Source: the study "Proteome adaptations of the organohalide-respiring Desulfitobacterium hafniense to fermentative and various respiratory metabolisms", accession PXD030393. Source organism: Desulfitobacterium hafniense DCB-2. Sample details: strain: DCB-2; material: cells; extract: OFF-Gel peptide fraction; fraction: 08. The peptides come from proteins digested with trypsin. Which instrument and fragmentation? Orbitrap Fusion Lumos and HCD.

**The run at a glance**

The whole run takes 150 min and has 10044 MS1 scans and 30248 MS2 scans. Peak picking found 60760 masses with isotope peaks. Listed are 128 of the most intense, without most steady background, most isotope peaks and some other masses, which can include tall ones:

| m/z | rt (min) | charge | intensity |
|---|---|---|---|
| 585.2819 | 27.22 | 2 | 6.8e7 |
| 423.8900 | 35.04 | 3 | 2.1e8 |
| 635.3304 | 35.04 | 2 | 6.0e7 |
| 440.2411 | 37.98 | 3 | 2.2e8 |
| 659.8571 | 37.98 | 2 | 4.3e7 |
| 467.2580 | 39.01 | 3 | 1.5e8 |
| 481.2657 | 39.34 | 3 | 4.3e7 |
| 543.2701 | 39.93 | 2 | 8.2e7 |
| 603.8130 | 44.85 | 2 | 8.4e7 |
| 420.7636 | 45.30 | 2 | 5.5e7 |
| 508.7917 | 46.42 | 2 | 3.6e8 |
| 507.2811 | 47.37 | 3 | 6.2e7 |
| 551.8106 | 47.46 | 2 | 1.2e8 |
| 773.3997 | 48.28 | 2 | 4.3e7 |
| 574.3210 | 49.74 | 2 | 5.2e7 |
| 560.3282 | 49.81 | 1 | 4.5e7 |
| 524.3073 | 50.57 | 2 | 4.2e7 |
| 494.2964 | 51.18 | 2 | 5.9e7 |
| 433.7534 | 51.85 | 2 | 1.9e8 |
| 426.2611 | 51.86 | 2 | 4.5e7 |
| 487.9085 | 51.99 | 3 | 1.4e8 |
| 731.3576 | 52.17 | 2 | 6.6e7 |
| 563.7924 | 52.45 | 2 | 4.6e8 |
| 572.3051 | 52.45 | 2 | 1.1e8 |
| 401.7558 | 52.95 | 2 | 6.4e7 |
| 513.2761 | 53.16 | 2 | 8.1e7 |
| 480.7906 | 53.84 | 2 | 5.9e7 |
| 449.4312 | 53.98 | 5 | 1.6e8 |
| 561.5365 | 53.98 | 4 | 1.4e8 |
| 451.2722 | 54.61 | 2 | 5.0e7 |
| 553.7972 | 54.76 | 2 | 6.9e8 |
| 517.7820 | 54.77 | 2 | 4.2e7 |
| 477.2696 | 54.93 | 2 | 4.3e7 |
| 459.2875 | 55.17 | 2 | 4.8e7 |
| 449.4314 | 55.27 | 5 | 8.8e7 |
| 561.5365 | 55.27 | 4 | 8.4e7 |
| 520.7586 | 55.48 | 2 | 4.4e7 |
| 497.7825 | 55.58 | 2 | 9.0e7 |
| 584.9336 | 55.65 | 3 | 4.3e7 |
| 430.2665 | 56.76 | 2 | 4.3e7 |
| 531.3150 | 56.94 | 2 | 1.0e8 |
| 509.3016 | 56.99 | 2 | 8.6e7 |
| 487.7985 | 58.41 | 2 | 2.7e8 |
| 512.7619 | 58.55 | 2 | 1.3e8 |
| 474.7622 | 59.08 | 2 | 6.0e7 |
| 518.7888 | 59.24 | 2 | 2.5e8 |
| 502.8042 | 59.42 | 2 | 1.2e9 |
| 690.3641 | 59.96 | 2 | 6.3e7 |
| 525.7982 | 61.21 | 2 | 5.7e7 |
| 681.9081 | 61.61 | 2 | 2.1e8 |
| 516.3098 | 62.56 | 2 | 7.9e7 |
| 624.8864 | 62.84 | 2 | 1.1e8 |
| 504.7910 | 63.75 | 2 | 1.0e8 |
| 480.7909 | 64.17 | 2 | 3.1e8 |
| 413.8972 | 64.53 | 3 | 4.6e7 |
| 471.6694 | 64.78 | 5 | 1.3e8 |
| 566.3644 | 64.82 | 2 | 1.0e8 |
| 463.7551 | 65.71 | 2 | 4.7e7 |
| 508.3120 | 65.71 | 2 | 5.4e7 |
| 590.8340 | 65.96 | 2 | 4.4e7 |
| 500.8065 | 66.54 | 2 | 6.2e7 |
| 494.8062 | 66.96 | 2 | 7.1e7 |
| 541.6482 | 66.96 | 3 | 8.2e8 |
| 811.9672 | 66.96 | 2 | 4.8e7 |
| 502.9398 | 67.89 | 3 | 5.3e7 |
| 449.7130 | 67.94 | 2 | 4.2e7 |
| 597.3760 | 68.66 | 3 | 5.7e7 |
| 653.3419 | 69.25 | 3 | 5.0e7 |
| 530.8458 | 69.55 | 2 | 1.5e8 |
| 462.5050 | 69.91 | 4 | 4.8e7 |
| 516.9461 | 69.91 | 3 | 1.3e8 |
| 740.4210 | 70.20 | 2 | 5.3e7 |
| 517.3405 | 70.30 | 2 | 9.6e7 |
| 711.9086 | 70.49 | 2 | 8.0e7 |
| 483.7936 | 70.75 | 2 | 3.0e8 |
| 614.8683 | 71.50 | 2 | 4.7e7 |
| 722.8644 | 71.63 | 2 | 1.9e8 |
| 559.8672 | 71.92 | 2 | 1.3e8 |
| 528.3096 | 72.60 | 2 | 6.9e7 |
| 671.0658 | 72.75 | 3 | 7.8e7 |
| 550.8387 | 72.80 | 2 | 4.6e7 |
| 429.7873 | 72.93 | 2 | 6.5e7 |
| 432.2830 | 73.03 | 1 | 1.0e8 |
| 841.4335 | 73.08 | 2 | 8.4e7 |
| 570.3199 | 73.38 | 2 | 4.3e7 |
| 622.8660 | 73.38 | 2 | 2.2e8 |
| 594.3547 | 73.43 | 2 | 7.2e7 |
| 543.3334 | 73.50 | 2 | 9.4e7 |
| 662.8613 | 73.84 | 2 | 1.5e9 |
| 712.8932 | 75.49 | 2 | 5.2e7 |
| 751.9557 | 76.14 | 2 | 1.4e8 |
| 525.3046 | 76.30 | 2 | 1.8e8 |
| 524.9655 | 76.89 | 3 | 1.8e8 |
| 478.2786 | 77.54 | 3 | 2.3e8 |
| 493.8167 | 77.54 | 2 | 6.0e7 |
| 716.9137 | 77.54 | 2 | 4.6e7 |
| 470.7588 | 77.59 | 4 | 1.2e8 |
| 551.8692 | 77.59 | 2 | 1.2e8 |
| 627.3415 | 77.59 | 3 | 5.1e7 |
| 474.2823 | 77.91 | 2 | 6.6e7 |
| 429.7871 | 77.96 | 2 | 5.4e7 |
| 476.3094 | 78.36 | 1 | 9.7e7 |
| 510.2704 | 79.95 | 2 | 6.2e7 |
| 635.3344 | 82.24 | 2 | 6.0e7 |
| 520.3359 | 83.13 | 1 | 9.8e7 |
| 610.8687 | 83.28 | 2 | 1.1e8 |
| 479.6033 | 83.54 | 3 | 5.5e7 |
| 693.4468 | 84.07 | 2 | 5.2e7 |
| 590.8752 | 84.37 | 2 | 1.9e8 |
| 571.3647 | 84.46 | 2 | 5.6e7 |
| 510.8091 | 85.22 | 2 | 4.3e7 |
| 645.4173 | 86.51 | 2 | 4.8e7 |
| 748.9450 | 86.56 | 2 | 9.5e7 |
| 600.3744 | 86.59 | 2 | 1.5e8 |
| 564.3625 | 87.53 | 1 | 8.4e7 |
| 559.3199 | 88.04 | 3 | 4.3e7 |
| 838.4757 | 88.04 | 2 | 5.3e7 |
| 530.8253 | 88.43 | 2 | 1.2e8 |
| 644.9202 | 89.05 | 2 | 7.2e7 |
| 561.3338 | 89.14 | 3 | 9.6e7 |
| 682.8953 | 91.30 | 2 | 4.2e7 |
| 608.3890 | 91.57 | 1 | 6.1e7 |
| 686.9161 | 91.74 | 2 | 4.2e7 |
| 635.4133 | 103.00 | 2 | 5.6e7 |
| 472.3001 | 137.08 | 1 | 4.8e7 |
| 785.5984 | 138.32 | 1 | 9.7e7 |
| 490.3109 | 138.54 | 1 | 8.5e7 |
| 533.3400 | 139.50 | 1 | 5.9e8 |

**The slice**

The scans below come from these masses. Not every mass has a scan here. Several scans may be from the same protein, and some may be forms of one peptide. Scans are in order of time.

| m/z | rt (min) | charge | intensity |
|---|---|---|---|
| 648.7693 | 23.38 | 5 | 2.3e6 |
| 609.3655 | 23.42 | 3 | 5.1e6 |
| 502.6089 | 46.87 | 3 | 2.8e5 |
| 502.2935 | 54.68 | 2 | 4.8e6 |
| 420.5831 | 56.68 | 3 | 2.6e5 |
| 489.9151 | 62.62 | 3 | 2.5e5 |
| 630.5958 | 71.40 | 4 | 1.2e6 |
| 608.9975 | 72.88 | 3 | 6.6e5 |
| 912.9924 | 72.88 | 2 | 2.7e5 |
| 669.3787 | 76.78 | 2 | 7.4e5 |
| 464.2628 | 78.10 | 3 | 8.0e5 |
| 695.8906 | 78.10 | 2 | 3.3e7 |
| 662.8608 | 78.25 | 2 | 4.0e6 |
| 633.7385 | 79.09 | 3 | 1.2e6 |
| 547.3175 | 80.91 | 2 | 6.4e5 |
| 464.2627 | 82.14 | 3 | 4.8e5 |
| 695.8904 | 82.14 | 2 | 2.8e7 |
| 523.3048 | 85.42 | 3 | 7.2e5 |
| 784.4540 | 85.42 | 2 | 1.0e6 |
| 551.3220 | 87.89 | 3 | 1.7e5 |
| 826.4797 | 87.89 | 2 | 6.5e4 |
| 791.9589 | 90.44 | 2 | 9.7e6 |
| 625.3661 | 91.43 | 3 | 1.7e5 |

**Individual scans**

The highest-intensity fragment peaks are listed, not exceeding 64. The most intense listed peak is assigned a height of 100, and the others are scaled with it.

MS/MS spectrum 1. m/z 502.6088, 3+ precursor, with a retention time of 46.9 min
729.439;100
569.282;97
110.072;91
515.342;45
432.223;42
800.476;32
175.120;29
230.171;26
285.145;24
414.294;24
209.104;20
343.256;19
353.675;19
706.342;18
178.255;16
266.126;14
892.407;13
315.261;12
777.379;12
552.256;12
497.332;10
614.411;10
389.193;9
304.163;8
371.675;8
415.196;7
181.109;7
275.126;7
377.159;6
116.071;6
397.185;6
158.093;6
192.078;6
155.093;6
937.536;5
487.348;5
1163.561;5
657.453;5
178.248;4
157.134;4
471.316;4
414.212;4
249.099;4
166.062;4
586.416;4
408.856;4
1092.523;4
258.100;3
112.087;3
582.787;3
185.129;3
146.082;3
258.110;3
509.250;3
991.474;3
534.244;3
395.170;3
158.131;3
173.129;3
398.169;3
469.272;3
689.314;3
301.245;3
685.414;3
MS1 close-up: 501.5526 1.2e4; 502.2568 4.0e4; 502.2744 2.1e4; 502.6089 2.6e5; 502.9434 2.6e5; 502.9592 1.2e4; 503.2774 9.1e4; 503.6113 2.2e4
Assigned peaks: 110.07 (imm(H)) | 112.09 (imm(R-NH3)) | 158.09 (y1-NH3) | 175.12 (y1) | 181.11 (int. AH-CO) | 209.10 (int. AH) | 230.17 (intact tag) | 258.11 (int. QE) | 266.13 (int. HQ) | 275.13 (int. HH) | 285.15 (y4^2) | 304.16 (y2) | 315.26 (a1) | 343.26 (b1) | 353.68 (y5^2) | 377.16 (int. HQE-H2O) | 389.19 (y6^2) | 395.17 (int. HQE) | 414.21 (y3-H2O) | 414.29 (b2) | 415.20 (y3-NH3) | 432.22 (y3) | 469.27 (b7^2) | 487.35 (a3) | 497.33 (b3-H2O) | 515.34 (b3) | 552.26 (y4-NH3) | 569.28 (y4) | 586.42 (a4) | 614.41 (b4) | 689.31 (y5-NH3) | 706.34 (y5) | 729.44 (b5) | 777.38 (y6) | 800.48 (b6) | 892.41 (y7) | 937.54 (b7) | 991.47 (y8) | 1092.52 (y9) | 1163.56 (y10)
Match: [TMT6plex]-IATVDAHHQER
Estimated probability: 75%
Close rivals: none

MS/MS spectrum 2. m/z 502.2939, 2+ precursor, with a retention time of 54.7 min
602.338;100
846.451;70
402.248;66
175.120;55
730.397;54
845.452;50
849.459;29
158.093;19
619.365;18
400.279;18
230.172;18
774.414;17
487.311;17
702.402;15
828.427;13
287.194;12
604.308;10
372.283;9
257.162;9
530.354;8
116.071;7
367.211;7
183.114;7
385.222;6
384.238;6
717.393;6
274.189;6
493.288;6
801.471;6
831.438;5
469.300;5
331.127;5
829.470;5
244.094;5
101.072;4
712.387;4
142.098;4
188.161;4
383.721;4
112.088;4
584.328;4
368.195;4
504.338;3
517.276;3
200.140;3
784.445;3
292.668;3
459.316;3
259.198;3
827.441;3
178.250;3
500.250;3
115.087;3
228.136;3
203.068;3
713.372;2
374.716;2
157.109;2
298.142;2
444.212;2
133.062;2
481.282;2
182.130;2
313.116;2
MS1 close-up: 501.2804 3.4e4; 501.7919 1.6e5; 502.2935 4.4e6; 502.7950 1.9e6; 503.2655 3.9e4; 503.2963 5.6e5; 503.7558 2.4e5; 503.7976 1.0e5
Assigned peaks: 101.07 (imm(Q)) | 112.09 (imm(R-NH3)) | 157.11 (y1-H2O) | 158.09 (y1-NH3) | 175.12 (y1) | 200.14 (int. QV-CO) | 203.07 (int. SD) | 228.14 (int. QV) | 230.17 (intact tag) | 244.09 (int. DQ) | 257.16 (y2-NH3) | 259.20 (a1) | 274.19 (y2) | 287.19 (b1) | 313.12 (int. SDQ-H2O) | 331.13 (int. SDQ) | 372.28 (a2) | 384.24 (y3-H2O) | 385.22 (y3-NH3) | 400.28 (b2) | 402.25 (y3) | 444.21 (int. LSDQ) | 459.32 (a3) | 469.30 (b3-H2O) | 487.31 (b3) | 493.29 (precursor-H2O^2) | 500.25 (y4-NH3) | 517.28 (y4) | 584.33 (b4-H2O) | 602.34 (b4) | 604.31 (y5) | 702.40 (a5) | 712.39 (b5-H2O) | 713.37 (b5-NH3) | 717.39 (y6) | 730.40 (b5) | 801.47 (a6) | 829.47 (b6)
Match: [TMT6plex]-GLSDQVR
Estimated probability: 99%
Close rivals: none
Protein: 4Fe-4S ferredoxin iron-sulfur binding domain protein (Dhaf_1983, B8FRA8)

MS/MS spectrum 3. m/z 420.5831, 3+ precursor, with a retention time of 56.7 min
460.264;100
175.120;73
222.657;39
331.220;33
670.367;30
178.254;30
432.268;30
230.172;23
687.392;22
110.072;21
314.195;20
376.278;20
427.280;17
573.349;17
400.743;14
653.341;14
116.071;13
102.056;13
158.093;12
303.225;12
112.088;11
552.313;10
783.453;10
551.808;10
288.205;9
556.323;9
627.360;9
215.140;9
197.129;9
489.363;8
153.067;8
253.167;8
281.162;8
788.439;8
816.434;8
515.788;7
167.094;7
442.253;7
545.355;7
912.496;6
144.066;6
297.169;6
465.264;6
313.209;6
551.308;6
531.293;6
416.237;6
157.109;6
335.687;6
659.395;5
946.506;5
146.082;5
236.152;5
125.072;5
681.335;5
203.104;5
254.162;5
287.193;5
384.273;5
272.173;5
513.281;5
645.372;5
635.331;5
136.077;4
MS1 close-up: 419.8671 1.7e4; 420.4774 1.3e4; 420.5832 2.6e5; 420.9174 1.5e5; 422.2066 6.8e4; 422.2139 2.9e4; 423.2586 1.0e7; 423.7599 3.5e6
Assigned peaks: 102.06 (imm(E)) | 112.09 (imm(R-NH3)) | 157.11 (y1-H2O) | 158.09 (y1-NH3) | 175.12 (y1) | 222.66 (y3^2) | 230.17 (intact tag) | 303.23 (a1) | 313.21 (y2-H2O) | 314.20 (y2-NH3) | 331.22 (b1) | 335.69 (y5-NH3^2) | 400.74 (y6^2) | 427.28 (y3-NH3) | 432.27 (a2) | 442.25 (b2-H2O) | 460.26 (b2) | 465.26 (y7^2) | 513.28 (int. NELR) | 545.36 (a3) | 556.32 (y4-NH3) | 573.35 (b3) | 659.40 (a4) | 670.37 (b4-NH3) | 687.39 (b4) | 783.45 (y6-NH3) | 788.44 (a5) | 816.43 (b5) | 912.50 (b6-NH3)
Match: [TMT6plex]-TEINELRR
Estimated probability: 99%
Close rivals: none
Protein: Uncharacterized protein (Dhaf_2178, B8FSK1)

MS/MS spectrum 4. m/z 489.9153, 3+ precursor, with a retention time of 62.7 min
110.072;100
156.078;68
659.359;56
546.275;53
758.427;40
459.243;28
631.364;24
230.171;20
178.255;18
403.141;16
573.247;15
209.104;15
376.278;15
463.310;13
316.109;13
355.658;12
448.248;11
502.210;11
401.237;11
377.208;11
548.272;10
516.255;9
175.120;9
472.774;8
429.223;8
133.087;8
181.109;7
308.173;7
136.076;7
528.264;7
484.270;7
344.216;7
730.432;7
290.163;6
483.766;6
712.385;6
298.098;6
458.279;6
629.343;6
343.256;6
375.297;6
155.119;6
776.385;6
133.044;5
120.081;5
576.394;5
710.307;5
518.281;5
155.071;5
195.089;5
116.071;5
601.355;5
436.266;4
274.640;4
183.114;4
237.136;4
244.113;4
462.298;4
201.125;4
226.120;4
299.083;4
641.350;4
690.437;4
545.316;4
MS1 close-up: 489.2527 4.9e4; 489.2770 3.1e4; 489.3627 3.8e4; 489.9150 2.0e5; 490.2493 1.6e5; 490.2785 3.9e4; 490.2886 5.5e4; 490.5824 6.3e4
Assigned peaks: 110.07 (imm(H)) | 133.04 (imm(C(cam))) | 156.08 (y1) | 181.11 (int. HA-CO) | 183.11 (int. SL-H2O) | 201.13 (int. SL) | 209.10 (int. HA) | 230.17 (intact tag) | 237.14 (int. VH) | 298.10 (y2-H2O) | 308.17 (int. VHA) | 316.11 (y2) | 344.22 (b1) | 355.66 (y6^2) | 403.14 (y3) | 448.25 (b6^2) | 459.24 (b2) | 483.77 (b7^2) | 484.27 (b7^2+i) | 502.21 (y4) | 518.28 (a3) | 528.26 (b3-H2O) | 546.28 (b3) | 573.25 (y5) | 631.36 (a4) | 641.35 (b4-H2O) | 659.36 (b4) | 710.31 (y6) | 730.43 (a5) | 758.43 (b5)
Match: [TMT6plex]-NDSLVHAVSC[Carbamidomethyl]H
Estimated probability: 99%
Close rivals: none
Protein: bis(5'-nucleosyl)-tetraphosphatase (symmetrical) (Dhaf_3989, B8FSY6)

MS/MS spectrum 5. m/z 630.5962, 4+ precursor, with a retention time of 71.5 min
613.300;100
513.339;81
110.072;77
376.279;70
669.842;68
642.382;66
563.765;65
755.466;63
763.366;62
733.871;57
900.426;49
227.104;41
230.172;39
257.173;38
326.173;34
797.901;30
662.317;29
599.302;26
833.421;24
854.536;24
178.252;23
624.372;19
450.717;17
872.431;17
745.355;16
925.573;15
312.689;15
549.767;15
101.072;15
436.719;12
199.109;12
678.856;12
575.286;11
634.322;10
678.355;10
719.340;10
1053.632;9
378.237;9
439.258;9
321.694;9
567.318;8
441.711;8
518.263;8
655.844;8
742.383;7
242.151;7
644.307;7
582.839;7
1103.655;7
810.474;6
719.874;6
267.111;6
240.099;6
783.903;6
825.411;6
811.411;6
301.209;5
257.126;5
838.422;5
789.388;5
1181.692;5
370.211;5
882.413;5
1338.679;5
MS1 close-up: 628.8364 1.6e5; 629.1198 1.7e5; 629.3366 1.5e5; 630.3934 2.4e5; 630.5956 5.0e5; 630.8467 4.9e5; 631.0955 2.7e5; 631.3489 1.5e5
Assigned peaks: 101.07 (imm(Q)) | 110.07 (imm(H)) | 199.11 (int. PE-CO) | 227.10 (int. PE) | 230.17 (intact tag) | 242.15 (int. LQ) | 257.13 (int. QQ) | 257.17 (y2^2) | 267.11 (int. EH) | 301.21 (b1) | 312.69 (y3-H2O^2) | 321.69 (y3^2) | 326.17 (int. PEV) | 370.21 (int. LQQ) | 376.28 (y1) | 378.24 (y4^2) | 439.26 (int. PEVL) | 441.71 (b7-H2O^2) | 450.72 (b7^2) | 513.34 (y2) | 518.26 (b3) | 563.77 (b9^2) | 567.32 (int. PEVLQ) | 575.29 (b4) | 582.84 (y8-NH3^2) | 613.30 (b10^2) | 624.37 (y3-H2O) | 634.32 (a5) | 642.38 (y3) | 644.31 (b5-H2O) | 662.32 (b5) | 669.84 (b11^2) | 733.87 (b12^2) | 745.36 (b6-H2O) | 755.47 (y4) | 763.37 (b6) | 789.39 (b13-NH3^2) | 797.90 (b13^2) | 810.47 (y12^2) | 833.42 (b14^2) | 854.54 (y5) | 872.43 (a7) | 882.41 (b7-H2O) | 900.43 (b7) | 925.57 (y6) | 1053.63 (y7) | 1181.69 (y8) | 1338.68 (b11)
Match: [TMT6plex]-AGC[Carbamidomethyl]GSTHPEVLQQAVIEHK[TMT6plex]
Estimated probability: 99%
Close rivals: none
Protein: Phosphoglucosamine mutase (glmM, Q24NW7)

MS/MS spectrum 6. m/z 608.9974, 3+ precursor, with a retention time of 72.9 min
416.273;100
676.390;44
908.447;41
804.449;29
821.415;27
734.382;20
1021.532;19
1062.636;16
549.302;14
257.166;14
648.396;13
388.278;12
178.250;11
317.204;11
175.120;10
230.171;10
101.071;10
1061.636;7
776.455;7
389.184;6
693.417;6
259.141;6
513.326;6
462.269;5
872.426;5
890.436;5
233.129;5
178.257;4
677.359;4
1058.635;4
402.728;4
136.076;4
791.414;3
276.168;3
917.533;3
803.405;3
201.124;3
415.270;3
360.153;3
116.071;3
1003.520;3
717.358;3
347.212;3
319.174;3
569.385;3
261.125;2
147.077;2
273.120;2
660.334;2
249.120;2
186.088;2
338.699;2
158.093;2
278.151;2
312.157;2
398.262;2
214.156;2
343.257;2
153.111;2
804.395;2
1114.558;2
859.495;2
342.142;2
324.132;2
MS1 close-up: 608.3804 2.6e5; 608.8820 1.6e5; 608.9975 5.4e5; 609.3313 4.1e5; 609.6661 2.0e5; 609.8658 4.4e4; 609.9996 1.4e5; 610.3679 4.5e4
Assigned peaks: 101.07 (imm(Q)) | 136.08 (imm(Y)) | 158.09 (y1-NH3) | 175.12 (y1) | 186.09 (int. GQ) | 201.12 (int. LS) | 230.17 (intact tag) | 233.13 (int. PY-CO) | 259.14 (y2-NH3) | 261.13 (int. PY) | 273.12 (int. SGQ) | 276.17 (y2) | 317.20 (b1) | 360.15 (int. SSGQ) | 388.28 (a2) | 389.18 (int. PYQ) | 398.26 (b2-H2O) | 416.27 (b2) | 462.27 (y4) | 513.33 (b3) | 549.30 (y5) | 648.40 (a4) | 660.33 (y6-NH3) | 676.39 (b4) | 677.36 (y6) | 717.36 (y7-NH3) | 734.38 (y7) | 776.46 (a5) | 803.41 (y8-H2O) | 804.40 (y8-NH3) | 804.45 (b5) | 821.42 (y8) | 890.44 (y9-H2O) | 908.45 (y9) | 917.53 (b6) | 1003.52 (y10-H2O) | 1021.53 (y10)
Match: [TMT6plex]-SVPYQLSSGQSSVTR
Estimated probability: 99%
Close rivals: none
Protein: Putative cell wall binding repeat 2-containing protein (Dhaf_4483, B8FWI6)

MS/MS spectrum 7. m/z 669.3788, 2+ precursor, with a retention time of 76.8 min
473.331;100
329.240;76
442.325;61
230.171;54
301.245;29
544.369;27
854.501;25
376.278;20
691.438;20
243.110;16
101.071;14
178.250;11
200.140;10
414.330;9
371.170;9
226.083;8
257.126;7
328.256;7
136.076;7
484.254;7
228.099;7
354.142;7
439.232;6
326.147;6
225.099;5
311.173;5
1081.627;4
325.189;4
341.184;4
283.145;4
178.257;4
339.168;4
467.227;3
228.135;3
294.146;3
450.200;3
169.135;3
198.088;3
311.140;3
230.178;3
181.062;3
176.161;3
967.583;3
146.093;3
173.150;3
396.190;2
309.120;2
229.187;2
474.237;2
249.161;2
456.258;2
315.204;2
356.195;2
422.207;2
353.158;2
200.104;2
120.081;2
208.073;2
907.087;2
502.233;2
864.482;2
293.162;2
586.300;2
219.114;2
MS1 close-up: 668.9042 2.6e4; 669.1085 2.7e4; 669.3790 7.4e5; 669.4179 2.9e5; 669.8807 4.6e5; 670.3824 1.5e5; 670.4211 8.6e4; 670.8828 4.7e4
Assigned peaks: 101.07 (a2) | 120.08 (imm(F)) | 136.08 (imm(Y)) | 230.17 (intact tag) | 257.13 (b3) | 353.16 (b4-H2O) | 354.14 (b4-NH3) | 356.20 (int. QNI) | 371.17 (b4) | 376.28 (y1) | 456.26 (a5) | 467.23 (b5-NH3) | 473.33 (y2) | 484.25 (b5) | 544.37 (y3) | 691.44 (y4) | 854.50 (y5) | 967.58 (y6) | 1081.63 (y7)
Match: GAQNIYFAPK[TMT6plex]
Estimated probability: 99%
Close rivals: none
Protein: Putative cell wall binding repeat 2-containing protein (Dhaf_4483, B8FWI6)

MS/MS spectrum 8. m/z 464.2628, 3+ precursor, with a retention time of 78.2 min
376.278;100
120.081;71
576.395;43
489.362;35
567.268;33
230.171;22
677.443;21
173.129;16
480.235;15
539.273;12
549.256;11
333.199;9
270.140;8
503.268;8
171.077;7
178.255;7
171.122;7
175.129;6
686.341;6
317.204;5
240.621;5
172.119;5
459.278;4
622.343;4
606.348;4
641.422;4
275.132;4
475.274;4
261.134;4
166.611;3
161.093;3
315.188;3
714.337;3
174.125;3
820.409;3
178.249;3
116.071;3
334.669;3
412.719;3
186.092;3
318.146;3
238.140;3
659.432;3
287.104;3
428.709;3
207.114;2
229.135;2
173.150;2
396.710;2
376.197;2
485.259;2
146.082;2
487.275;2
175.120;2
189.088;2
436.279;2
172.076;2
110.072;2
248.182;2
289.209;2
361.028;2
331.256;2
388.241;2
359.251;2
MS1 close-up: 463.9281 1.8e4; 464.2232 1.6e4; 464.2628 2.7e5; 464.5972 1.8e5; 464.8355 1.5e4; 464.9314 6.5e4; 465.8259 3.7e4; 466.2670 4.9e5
Assigned peaks: 120.08 (imm(F)) | 161.09 (int. TS-CO) | 171.08 (int. TS-H2O) | 189.09 (int. TS) | 230.17 (intact tag) | 289.21 (a1) | 317.20 (b1) | 359.25 (y1-NH3) | 376.28 (y1) | 480.24 (b2) | 489.36 (y2) | 539.27 (a3) | 549.26 (b3-H2O) | 567.27 (b3) | 576.40 (y3) | 659.43 (y4-H2O) | 677.44 (y4) | 686.34 (a4) | 714.34 (b4)
Match: [TMT6plex]-SM[Dioxidation]SFTSIK[TMT6plex]
Estimated probability: 90%
Close rivals: none
Protein: Putative cell wall binding repeat 2-containing protein (Dhaf_4483, B8FWI6)

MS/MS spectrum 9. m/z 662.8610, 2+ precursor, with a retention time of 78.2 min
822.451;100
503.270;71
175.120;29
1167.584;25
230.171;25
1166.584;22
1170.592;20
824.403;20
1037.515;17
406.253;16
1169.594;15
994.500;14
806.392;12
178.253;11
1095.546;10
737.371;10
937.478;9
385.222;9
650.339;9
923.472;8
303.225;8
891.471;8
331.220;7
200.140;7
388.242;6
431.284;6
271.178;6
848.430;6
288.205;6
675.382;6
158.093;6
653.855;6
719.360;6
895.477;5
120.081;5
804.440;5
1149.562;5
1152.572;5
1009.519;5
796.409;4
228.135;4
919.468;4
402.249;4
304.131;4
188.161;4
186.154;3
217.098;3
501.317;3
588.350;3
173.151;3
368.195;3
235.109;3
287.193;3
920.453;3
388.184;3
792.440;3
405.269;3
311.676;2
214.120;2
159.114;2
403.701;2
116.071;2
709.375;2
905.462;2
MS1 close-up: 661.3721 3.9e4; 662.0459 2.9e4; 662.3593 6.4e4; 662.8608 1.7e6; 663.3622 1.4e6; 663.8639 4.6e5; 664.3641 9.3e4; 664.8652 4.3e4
Assigned peaks: 120.08 (imm(F)) | 158.09 (y1-NH3) | 175.12 (y1) | 200.14 (int. NI-CO) | 214.12 (int. VN) | 217.10 (int. FS-H2O) | 228.14 (int. NI) | 230.17 (intact tag) | 235.11 (int. FS) | 271.18 (y2-NH3) | 288.21 (y2) | 303.23 (a1) | 331.22 (b1) | 385.22 (y3-NH3) | 388.18 (int. SSVN) | 388.24 (b2) | 402.25 (y3) | 501.32 (y4) | 503.27 (b3) | 588.35 (y5) | 650.34 (b4) | 653.86 (precursor-H2O^2) | 675.38 (y6) | 709.38 (a5) | 719.36 (b5-H2O) | 737.37 (b5) | 796.41 (a6) | 804.44 (y7-H2O) | 806.39 (b6-H2O) | 822.45 (y7) | 824.40 (b6) | 895.48 (a7) | 905.46 (b7-H2O) | 919.47 (y8-H2O) | 920.45 (y8-NH3) | 923.47 (b7) | 937.48 (y8) | 994.50 (y9) | 1009.52 (a8) | 1037.52 (b8)
Match: [TMT6plex]-TGDFSSVNIR
Estimated probability: 99%
Close rivals: none
Protein: Putative cell wall binding repeat 2-containing protein (Dhaf_4483, B8FWI6)

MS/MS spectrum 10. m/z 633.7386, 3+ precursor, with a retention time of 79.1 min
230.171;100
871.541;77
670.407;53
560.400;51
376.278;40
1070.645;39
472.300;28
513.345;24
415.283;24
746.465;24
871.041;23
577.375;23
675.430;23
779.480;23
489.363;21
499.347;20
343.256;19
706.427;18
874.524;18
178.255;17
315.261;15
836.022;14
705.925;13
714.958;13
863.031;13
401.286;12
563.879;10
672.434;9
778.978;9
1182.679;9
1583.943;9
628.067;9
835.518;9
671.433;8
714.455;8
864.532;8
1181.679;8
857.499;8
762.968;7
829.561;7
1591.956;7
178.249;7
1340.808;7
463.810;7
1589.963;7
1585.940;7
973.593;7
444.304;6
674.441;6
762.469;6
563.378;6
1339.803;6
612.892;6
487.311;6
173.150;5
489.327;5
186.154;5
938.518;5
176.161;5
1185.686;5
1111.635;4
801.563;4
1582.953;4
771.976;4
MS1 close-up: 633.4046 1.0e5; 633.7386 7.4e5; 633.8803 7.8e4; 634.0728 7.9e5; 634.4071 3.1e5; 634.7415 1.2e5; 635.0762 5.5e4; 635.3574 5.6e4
Assigned peaks: 230.17 (intact tag) | 315.26 (a1) | 343.26 (b1) | 376.28 (y1) | 415.28 (b3^2) | 444.30 (a2) | 463.81 (b4^2) | 472.30 (b2) | 487.31 (int. Q[Deamidated]K[TMT6plex]) | 489.36 (y2) | 513.35 (b5^2) | 560.40 (y3) | 577.38 (b6^2) | 612.89 (b7^2) | 628.07 (precursor-NH3^3) | 670.41 (b8^2) | 675.43 (y4) | 705.93 (b9^2) | 706.43 (b9^2+i) | 714.46 (y9^2) | 714.96 (y9^2+i) | 746.47 (y5) | 762.47 (b10^2) | 762.97 (b10^2+i) | 778.98 (y10^2) | 801.56 (a3) | 829.56 (b3) | 857.50 (y6-NH3) | 874.52 (y6) | 973.59 (y7) | 1070.65 (y8) | 1339.80 (b8) | 1340.81 (b8+i)
Match: [TMT6plex]-IQ[Deamidated]K[TMT6plex]PVQADALK[TMT6plex]
Estimated probability: 99%
Close rivals: none
Protein: Putative cell wall binding repeat 2-containing protein (Dhaf_4483, B8FWI6)

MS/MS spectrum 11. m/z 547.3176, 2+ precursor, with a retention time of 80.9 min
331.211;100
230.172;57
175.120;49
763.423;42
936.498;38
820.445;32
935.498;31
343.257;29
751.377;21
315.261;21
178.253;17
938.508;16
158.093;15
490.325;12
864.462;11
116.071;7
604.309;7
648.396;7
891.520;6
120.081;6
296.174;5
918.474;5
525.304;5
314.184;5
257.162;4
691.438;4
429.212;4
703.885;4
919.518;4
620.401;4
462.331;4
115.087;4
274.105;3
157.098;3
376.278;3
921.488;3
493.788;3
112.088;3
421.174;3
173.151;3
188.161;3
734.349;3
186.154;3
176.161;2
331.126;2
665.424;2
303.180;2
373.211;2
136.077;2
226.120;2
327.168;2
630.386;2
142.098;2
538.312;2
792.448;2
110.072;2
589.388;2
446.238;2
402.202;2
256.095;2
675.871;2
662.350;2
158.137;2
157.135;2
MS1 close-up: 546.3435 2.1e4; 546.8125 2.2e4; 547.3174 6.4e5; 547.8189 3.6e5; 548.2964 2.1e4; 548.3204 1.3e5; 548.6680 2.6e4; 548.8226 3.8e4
Assigned peaks: 112.09 (imm(R-NH3)) | 120.08 (imm(F)) | 157.10 (int. GV) | 158.09 (y1-NH3) | 175.12 (y1) | 230.17 (intact tag) | 256.10 (int. GTD-H2O) | 257.16 (y2-NH3) | 274.11 (int. GTD) | 314.18 (y3-NH3) | 315.26 (a1) | 331.13 (int. GTDG) | 331.21 (y3) | 343.26 (b1) | 421.17 (int. FGTD) | 429.21 (y4-NH3) | 446.24 (y4) | 462.33 (a2) | 490.33 (b2) | 538.31 (precursor-H2O^2) | 604.31 (y6) | 620.40 (a4) | 630.39 (b4-H2O) | 648.40 (b4) | 734.35 (y7-NH3) | 751.38 (y7) | 763.42 (b5) | 792.45 (a6) | 820.45 (b6) | 891.52 (a7) | 919.52 (b7)
Match: [TMT6plex]-LFGTDGVR
Estimated probability: 98%
Close rivals: none
Protein: Phosphoglucosamine mutase (glmM, Q24NW7)

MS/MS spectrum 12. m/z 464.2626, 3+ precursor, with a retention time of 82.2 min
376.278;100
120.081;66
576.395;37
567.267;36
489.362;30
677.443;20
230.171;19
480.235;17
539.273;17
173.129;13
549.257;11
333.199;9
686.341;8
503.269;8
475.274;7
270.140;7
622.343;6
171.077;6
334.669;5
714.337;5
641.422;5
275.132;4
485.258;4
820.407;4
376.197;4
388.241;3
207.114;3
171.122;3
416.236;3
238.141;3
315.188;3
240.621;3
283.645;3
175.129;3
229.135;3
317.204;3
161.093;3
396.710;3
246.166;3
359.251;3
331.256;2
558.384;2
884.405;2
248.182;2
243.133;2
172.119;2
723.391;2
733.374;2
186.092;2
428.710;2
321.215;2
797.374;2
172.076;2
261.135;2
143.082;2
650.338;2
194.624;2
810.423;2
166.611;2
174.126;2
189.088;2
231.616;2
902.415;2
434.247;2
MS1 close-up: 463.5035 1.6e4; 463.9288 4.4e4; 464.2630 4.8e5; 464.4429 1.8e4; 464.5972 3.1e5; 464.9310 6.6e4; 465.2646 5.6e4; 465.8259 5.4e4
The same precursor as scan 8, but 4 min later. The peaks in common include that scan's b1, b2, b3, b4, y1, y2, y3 and y4.
Assigned peaks: 120.08 (imm(F)) | 161.09 (int. TS-CO) | 171.08 (int. TS-H2O) | 189.09 (int. TS) | 230.17 (intact tag) | 317.20 (b1) | 359.25 (y1-NH3) | 376.28 (y1) | 480.24 (b2) | 489.36 (y2) | 539.27 (a3) | 549.26 (b3-H2O) | 558.38 (y3-H2O) | 567.27 (b3) | 576.40 (y3) | 677.44 (y4) | 686.34 (a4) | 714.34 (b4) | 797.37 (b5-H2O) | 884.41 (b6-H2O) | 902.42 (b6)
Match: [TMT6plex]-SM[Dioxidation]SFTSIK[TMT6plex]
Estimated probability: 90%
Close rivals: none
Protein: Putative cell wall binding repeat 2-containing protein (Dhaf_4483, B8FWI6)

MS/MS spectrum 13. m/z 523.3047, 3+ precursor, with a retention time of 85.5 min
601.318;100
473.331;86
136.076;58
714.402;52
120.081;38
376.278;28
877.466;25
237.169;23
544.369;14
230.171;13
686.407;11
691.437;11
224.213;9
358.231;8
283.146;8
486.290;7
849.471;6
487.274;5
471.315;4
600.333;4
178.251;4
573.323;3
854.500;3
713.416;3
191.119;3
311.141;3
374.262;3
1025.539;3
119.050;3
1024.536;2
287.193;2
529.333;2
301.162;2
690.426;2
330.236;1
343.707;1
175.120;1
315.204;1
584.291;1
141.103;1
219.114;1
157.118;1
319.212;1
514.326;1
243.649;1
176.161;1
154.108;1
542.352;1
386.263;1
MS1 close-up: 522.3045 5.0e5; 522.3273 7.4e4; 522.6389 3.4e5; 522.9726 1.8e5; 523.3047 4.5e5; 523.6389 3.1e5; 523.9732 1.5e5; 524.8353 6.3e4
Compared with scan 7, the neutral mass is about 230.15 Da heavier. Recurring here: that scan's y1, y2, y3, y4 and y5. Moved by the same mass: that scan's b4 to 601.32, b5 to 714.40.
Assigned peaks: 120.08 (imm(F)) | 136.08 (imm(Y)) | 191.12 (int. FA-CO) | 219.11 (int. FA) | 230.17 (intact tag) | 237.17 (y2^2) | 283.15 (int. YF-CO) | 287.19 (b1) | 311.14 (int. YF) | 330.24 (a2) | 358.23 (b2) | 376.28 (y1) | 473.33 (y2) | 486.29 (b3) | 544.37 (y3) | 573.32 (a4) | 584.29 (b4-NH3) | 601.32 (b4) | 686.41 (a5) | 691.44 (y4) | 714.40 (b5) | 849.47 (a6) | 854.50 (y5) | 877.47 (b6) | 1024.54 (b7) | 1025.54 (b7+i)
Match: [TMT6plex]-GAQN[Deamidated]IYFAPK[TMT6plex]
Estimated probability: 85%
Close rivals: [TMT6plex]-GAQ[Deamidated]NIYFAPK[TMT6plex] - 10%
Protein: Putative cell wall binding repeat 2-containing protein (Dhaf_4483, B8FWI6)

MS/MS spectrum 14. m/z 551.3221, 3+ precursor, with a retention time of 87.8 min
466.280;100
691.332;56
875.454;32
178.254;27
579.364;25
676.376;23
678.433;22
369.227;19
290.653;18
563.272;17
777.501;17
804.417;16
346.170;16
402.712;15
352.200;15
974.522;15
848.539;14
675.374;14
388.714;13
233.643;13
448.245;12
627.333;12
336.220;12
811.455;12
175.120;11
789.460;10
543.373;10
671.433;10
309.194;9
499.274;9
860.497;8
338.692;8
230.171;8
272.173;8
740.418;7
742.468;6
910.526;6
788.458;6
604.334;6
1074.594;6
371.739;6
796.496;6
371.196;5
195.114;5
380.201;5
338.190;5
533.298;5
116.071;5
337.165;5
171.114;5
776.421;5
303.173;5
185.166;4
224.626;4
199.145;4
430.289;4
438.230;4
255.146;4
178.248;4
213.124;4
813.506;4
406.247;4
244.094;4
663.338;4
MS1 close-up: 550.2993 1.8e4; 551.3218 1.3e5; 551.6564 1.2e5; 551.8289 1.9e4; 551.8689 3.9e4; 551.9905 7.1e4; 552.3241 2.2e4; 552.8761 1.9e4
Assigned peaks: 171.11 (int. AV) | 175.12 (y1) | 195.11 (int. PP) | 199.15 (int. VV) | 230.17 (intact tag) | 233.64 (y4^2) | 244.09 (int. DQ) | 255.15 (y2-NH3) | 272.17 (y2) | 352.20 (y3-NH3) | 369.23 (y3) | 448.25 (b2) | 466.28 (y4) | 499.27 (b3-CH4SO) | 563.27 (b3) | 579.36 (y5) | 627.33 (b4-CH4SO) | 663.34 (a4) | 676.38 (y12^2) | 678.43 (y6) | 691.33 (b4) | 740.42 (b5-CH4SO) | 776.42 (a5) | 777.50 (y7) | 804.42 (b5) | 811.46 (b6-CH4SO) | 848.54 (y8) | 875.45 (b6) | 910.53 (b7-CH4SO) | 974.52 (b7)
Match: [TMT6plex]-AM[Oxidation]DQIAVVIPPPR
Estimated probability: 99%
Close rivals: none
Protein: Pseudouridine synthase (Dhaf_4022, B8FT16)

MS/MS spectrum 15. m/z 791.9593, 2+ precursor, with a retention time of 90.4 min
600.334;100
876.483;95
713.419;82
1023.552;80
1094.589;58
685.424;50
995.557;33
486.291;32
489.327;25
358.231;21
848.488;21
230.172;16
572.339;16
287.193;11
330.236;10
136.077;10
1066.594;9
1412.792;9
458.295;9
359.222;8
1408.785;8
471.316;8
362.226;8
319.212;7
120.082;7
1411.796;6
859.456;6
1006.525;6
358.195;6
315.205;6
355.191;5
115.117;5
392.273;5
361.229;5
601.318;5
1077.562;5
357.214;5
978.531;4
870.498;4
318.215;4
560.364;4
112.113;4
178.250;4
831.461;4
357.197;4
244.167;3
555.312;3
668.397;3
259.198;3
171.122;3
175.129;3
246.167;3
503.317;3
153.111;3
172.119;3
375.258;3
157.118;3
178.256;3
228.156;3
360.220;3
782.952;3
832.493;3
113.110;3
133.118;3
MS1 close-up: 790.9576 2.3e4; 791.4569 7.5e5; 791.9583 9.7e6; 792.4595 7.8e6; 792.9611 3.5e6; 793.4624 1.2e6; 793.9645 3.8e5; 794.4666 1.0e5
Against scan 13, this peptide measures about 15.01 Da heavier. Recurring here: that scan's b1, b2 and b3.
Assigned peaks: 120.08 (imm(F)) | 136.08 (imm(Y)) | 230.17 (intact tag) | 259.20 (a1) | 287.19 (b1) | 330.24 (a2) | 358.23 (b2) | 458.30 (a3) | 471.32 (y2-H2O) | 486.29 (b3) | 489.33 (y2) | 560.36 (y3) | 572.34 (a4) | 600.33 (b4) | 685.42 (a5) | 713.42 (b5) | 782.95 (precursor-H2O^2) | 848.49 (a6) | 859.46 (b6-NH3) | 870.50 (y5) | 876.48 (b6) | 995.56 (a7) | 1006.53 (b7-NH3) | 1023.55 (b7) | 1066.59 (a8) | 1077.56 (b8-NH3) | 1094.59 (b8)
Match: [TMT6plex]-GAQNIYFAP[Oxidation]K[TMT6plex]
Estimated probability: 90%
Close rivals: none
Protein: Putative cell wall binding repeat 2-containing protein (Dhaf_4483, B8FWI6)

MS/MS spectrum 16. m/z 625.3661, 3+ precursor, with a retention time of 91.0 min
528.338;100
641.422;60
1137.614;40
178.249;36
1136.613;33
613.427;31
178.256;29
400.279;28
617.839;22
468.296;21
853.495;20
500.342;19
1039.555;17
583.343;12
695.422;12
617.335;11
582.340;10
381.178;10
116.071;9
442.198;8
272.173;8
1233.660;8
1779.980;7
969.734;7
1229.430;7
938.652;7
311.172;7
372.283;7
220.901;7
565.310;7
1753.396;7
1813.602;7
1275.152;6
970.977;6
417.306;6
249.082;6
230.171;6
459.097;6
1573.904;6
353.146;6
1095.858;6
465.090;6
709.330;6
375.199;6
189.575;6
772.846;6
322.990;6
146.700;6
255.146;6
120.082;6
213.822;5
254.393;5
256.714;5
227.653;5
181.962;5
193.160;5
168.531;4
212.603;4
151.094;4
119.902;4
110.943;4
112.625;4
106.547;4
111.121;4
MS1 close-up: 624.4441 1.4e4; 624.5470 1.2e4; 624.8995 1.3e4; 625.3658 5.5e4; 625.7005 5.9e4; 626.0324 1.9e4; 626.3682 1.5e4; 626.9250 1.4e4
Assigned peaks: 230.17 (intact tag) | 255.15 (y2-NH3) | 272.17 (y2) | 311.17 (int. NPV) | 372.28 (a2) | 381.18 (int. PPGE) | 400.28 (b2) | 442.20 (int. PGESA) | 468.30 (y4) | 500.34 (a3) | 528.34 (b3) | 565.31 (y5-NH3) | 582.34 (y5) | 613.43 (a4) | 617.34 (y12^2) | 641.42 (b4) | 695.42 (y6) | 853.50 (y8) | 1039.56 (y10) | 1136.61 (y11) | 1137.61 (y11+i) | 1233.66 (y12)
Match: [TMT6plex]-GLQIPPGESAINPVPR
Estimated probability: 99%
Close rivals: none
Protein: Cobalt-precorrin-5B C(1)-methyltransferase (cbiD, Q24Q31)

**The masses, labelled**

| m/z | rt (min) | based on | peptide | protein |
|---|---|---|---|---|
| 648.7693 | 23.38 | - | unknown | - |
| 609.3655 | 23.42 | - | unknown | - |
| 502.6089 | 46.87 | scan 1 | [TMT6plex]-IATVDAHHQER (uncertain) | - |
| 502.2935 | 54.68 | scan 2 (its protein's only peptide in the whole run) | [TMT6plex]-GLSDQVR | 4Fe-4S ferredoxin iron-sulfur binding domain protein (B8FRA8) (rests on one peptide) |
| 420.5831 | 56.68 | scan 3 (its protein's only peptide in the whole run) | [TMT6plex]-TEINELRR | Uncharacterized protein (B8FSK1) (rests on one peptide) |
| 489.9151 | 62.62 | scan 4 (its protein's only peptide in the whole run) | [TMT6plex]-NDSLVHAVSC[Carbamidomethyl]H | bis(5'-nucleosyl)-tetraphosphatase (symmetrical) (B8FSY6) (rests on one peptide) |
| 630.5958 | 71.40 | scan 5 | [TMT6plex]-AGC[Carbamidomethyl]GSTHPEVLQQAVIEHK[TMT6plex] | glmM |
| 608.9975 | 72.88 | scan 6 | [TMT6plex]-SVPYQLSSGQSSVTR | Putative cell wall binding repeat 2-containing protein (B8FWI6) |
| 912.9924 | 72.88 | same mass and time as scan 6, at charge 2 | [TMT6plex]-SVPYQLSSGQSSVTR | Putative cell wall binding repeat 2-containing protein (B8FWI6) |
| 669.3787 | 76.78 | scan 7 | GAQNIYFAPK[TMT6plex] | Putative cell wall binding repeat 2-containing protein (B8FWI6) |
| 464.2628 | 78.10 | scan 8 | [TMT6plex]-SM[Dioxidation]SFTSIK[TMT6plex] | Putative cell wall binding repeat 2-containing protein (B8FWI6) |
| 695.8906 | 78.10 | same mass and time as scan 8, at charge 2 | [TMT6plex]-SM[Dioxidation]SFTSIK[TMT6plex] | Putative cell wall binding repeat 2-containing protein (B8FWI6) |
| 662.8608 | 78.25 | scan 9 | [TMT6plex]-TGDFSSVNIR | Putative cell wall binding repeat 2-containing protein (B8FWI6) |
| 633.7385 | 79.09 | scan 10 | [TMT6plex]-IQ[Deamidated]K[TMT6plex]PVQADALK[TMT6plex] | Putative cell wall binding repeat 2-containing protein (B8FWI6) |
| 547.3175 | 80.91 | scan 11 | [TMT6plex]-LFGTDGVR | glmM |
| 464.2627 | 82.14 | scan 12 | [TMT6plex]-SM[Dioxidation]SFTSIK[TMT6plex] | Putative cell wall binding repeat 2-containing protein (B8FWI6) |
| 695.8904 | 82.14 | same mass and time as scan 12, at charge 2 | [TMT6plex]-SM[Dioxidation]SFTSIK[TMT6plex] | Putative cell wall binding repeat 2-containing protein (B8FWI6) |
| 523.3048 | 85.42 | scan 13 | [TMT6plex]-GAQN[Deamidated]IYFAPK[TMT6plex] (site uncertain) | Putative cell wall binding repeat 2-containing protein (B8FWI6) |
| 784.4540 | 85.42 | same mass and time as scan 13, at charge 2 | [TMT6plex]-GAQN[Deamidated]IYFAPK[TMT6plex] (site uncertain) | Putative cell wall binding repeat 2-containing protein (B8FWI6) |
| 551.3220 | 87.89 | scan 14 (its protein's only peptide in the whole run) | [TMT6plex]-AM[Oxidation]DQIAVVIPPPR | Pseudouridine synthase (B8FT16) (rests on one peptide) |
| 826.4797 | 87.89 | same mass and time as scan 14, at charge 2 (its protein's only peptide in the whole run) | [TMT6plex]-AM[Oxidation]DQIAVVIPPPR | Pseudouridine synthase (B8FT16) (rests on one peptide) |
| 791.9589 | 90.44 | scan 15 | [TMT6plex]-GAQNIYFAP[Oxidation]K[TMT6plex] | Putative cell wall binding repeat 2-containing protein (B8FWI6) |
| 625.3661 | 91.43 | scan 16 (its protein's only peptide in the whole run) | [TMT6plex]-GLQIPPGESAINPVPR | cbiD (rests on one peptide) |

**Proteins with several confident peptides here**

- Scans 5 and 11: 2 peptides of Phosphoglucosamine mutase (glmM, Q24NW7). These scans cover residues 4-11 and 213-231 of its 445 residues.
- Scans 6, 7, 8, 9, 10, 12, 13 and 15: 5 peptides of Putative cell wall binding repeat 2-containing protein (Dhaf_4483, B8FWI6). These scans cover residues 689-703, 712-732, 873-880 and 1063-1072 of its 1135 residues.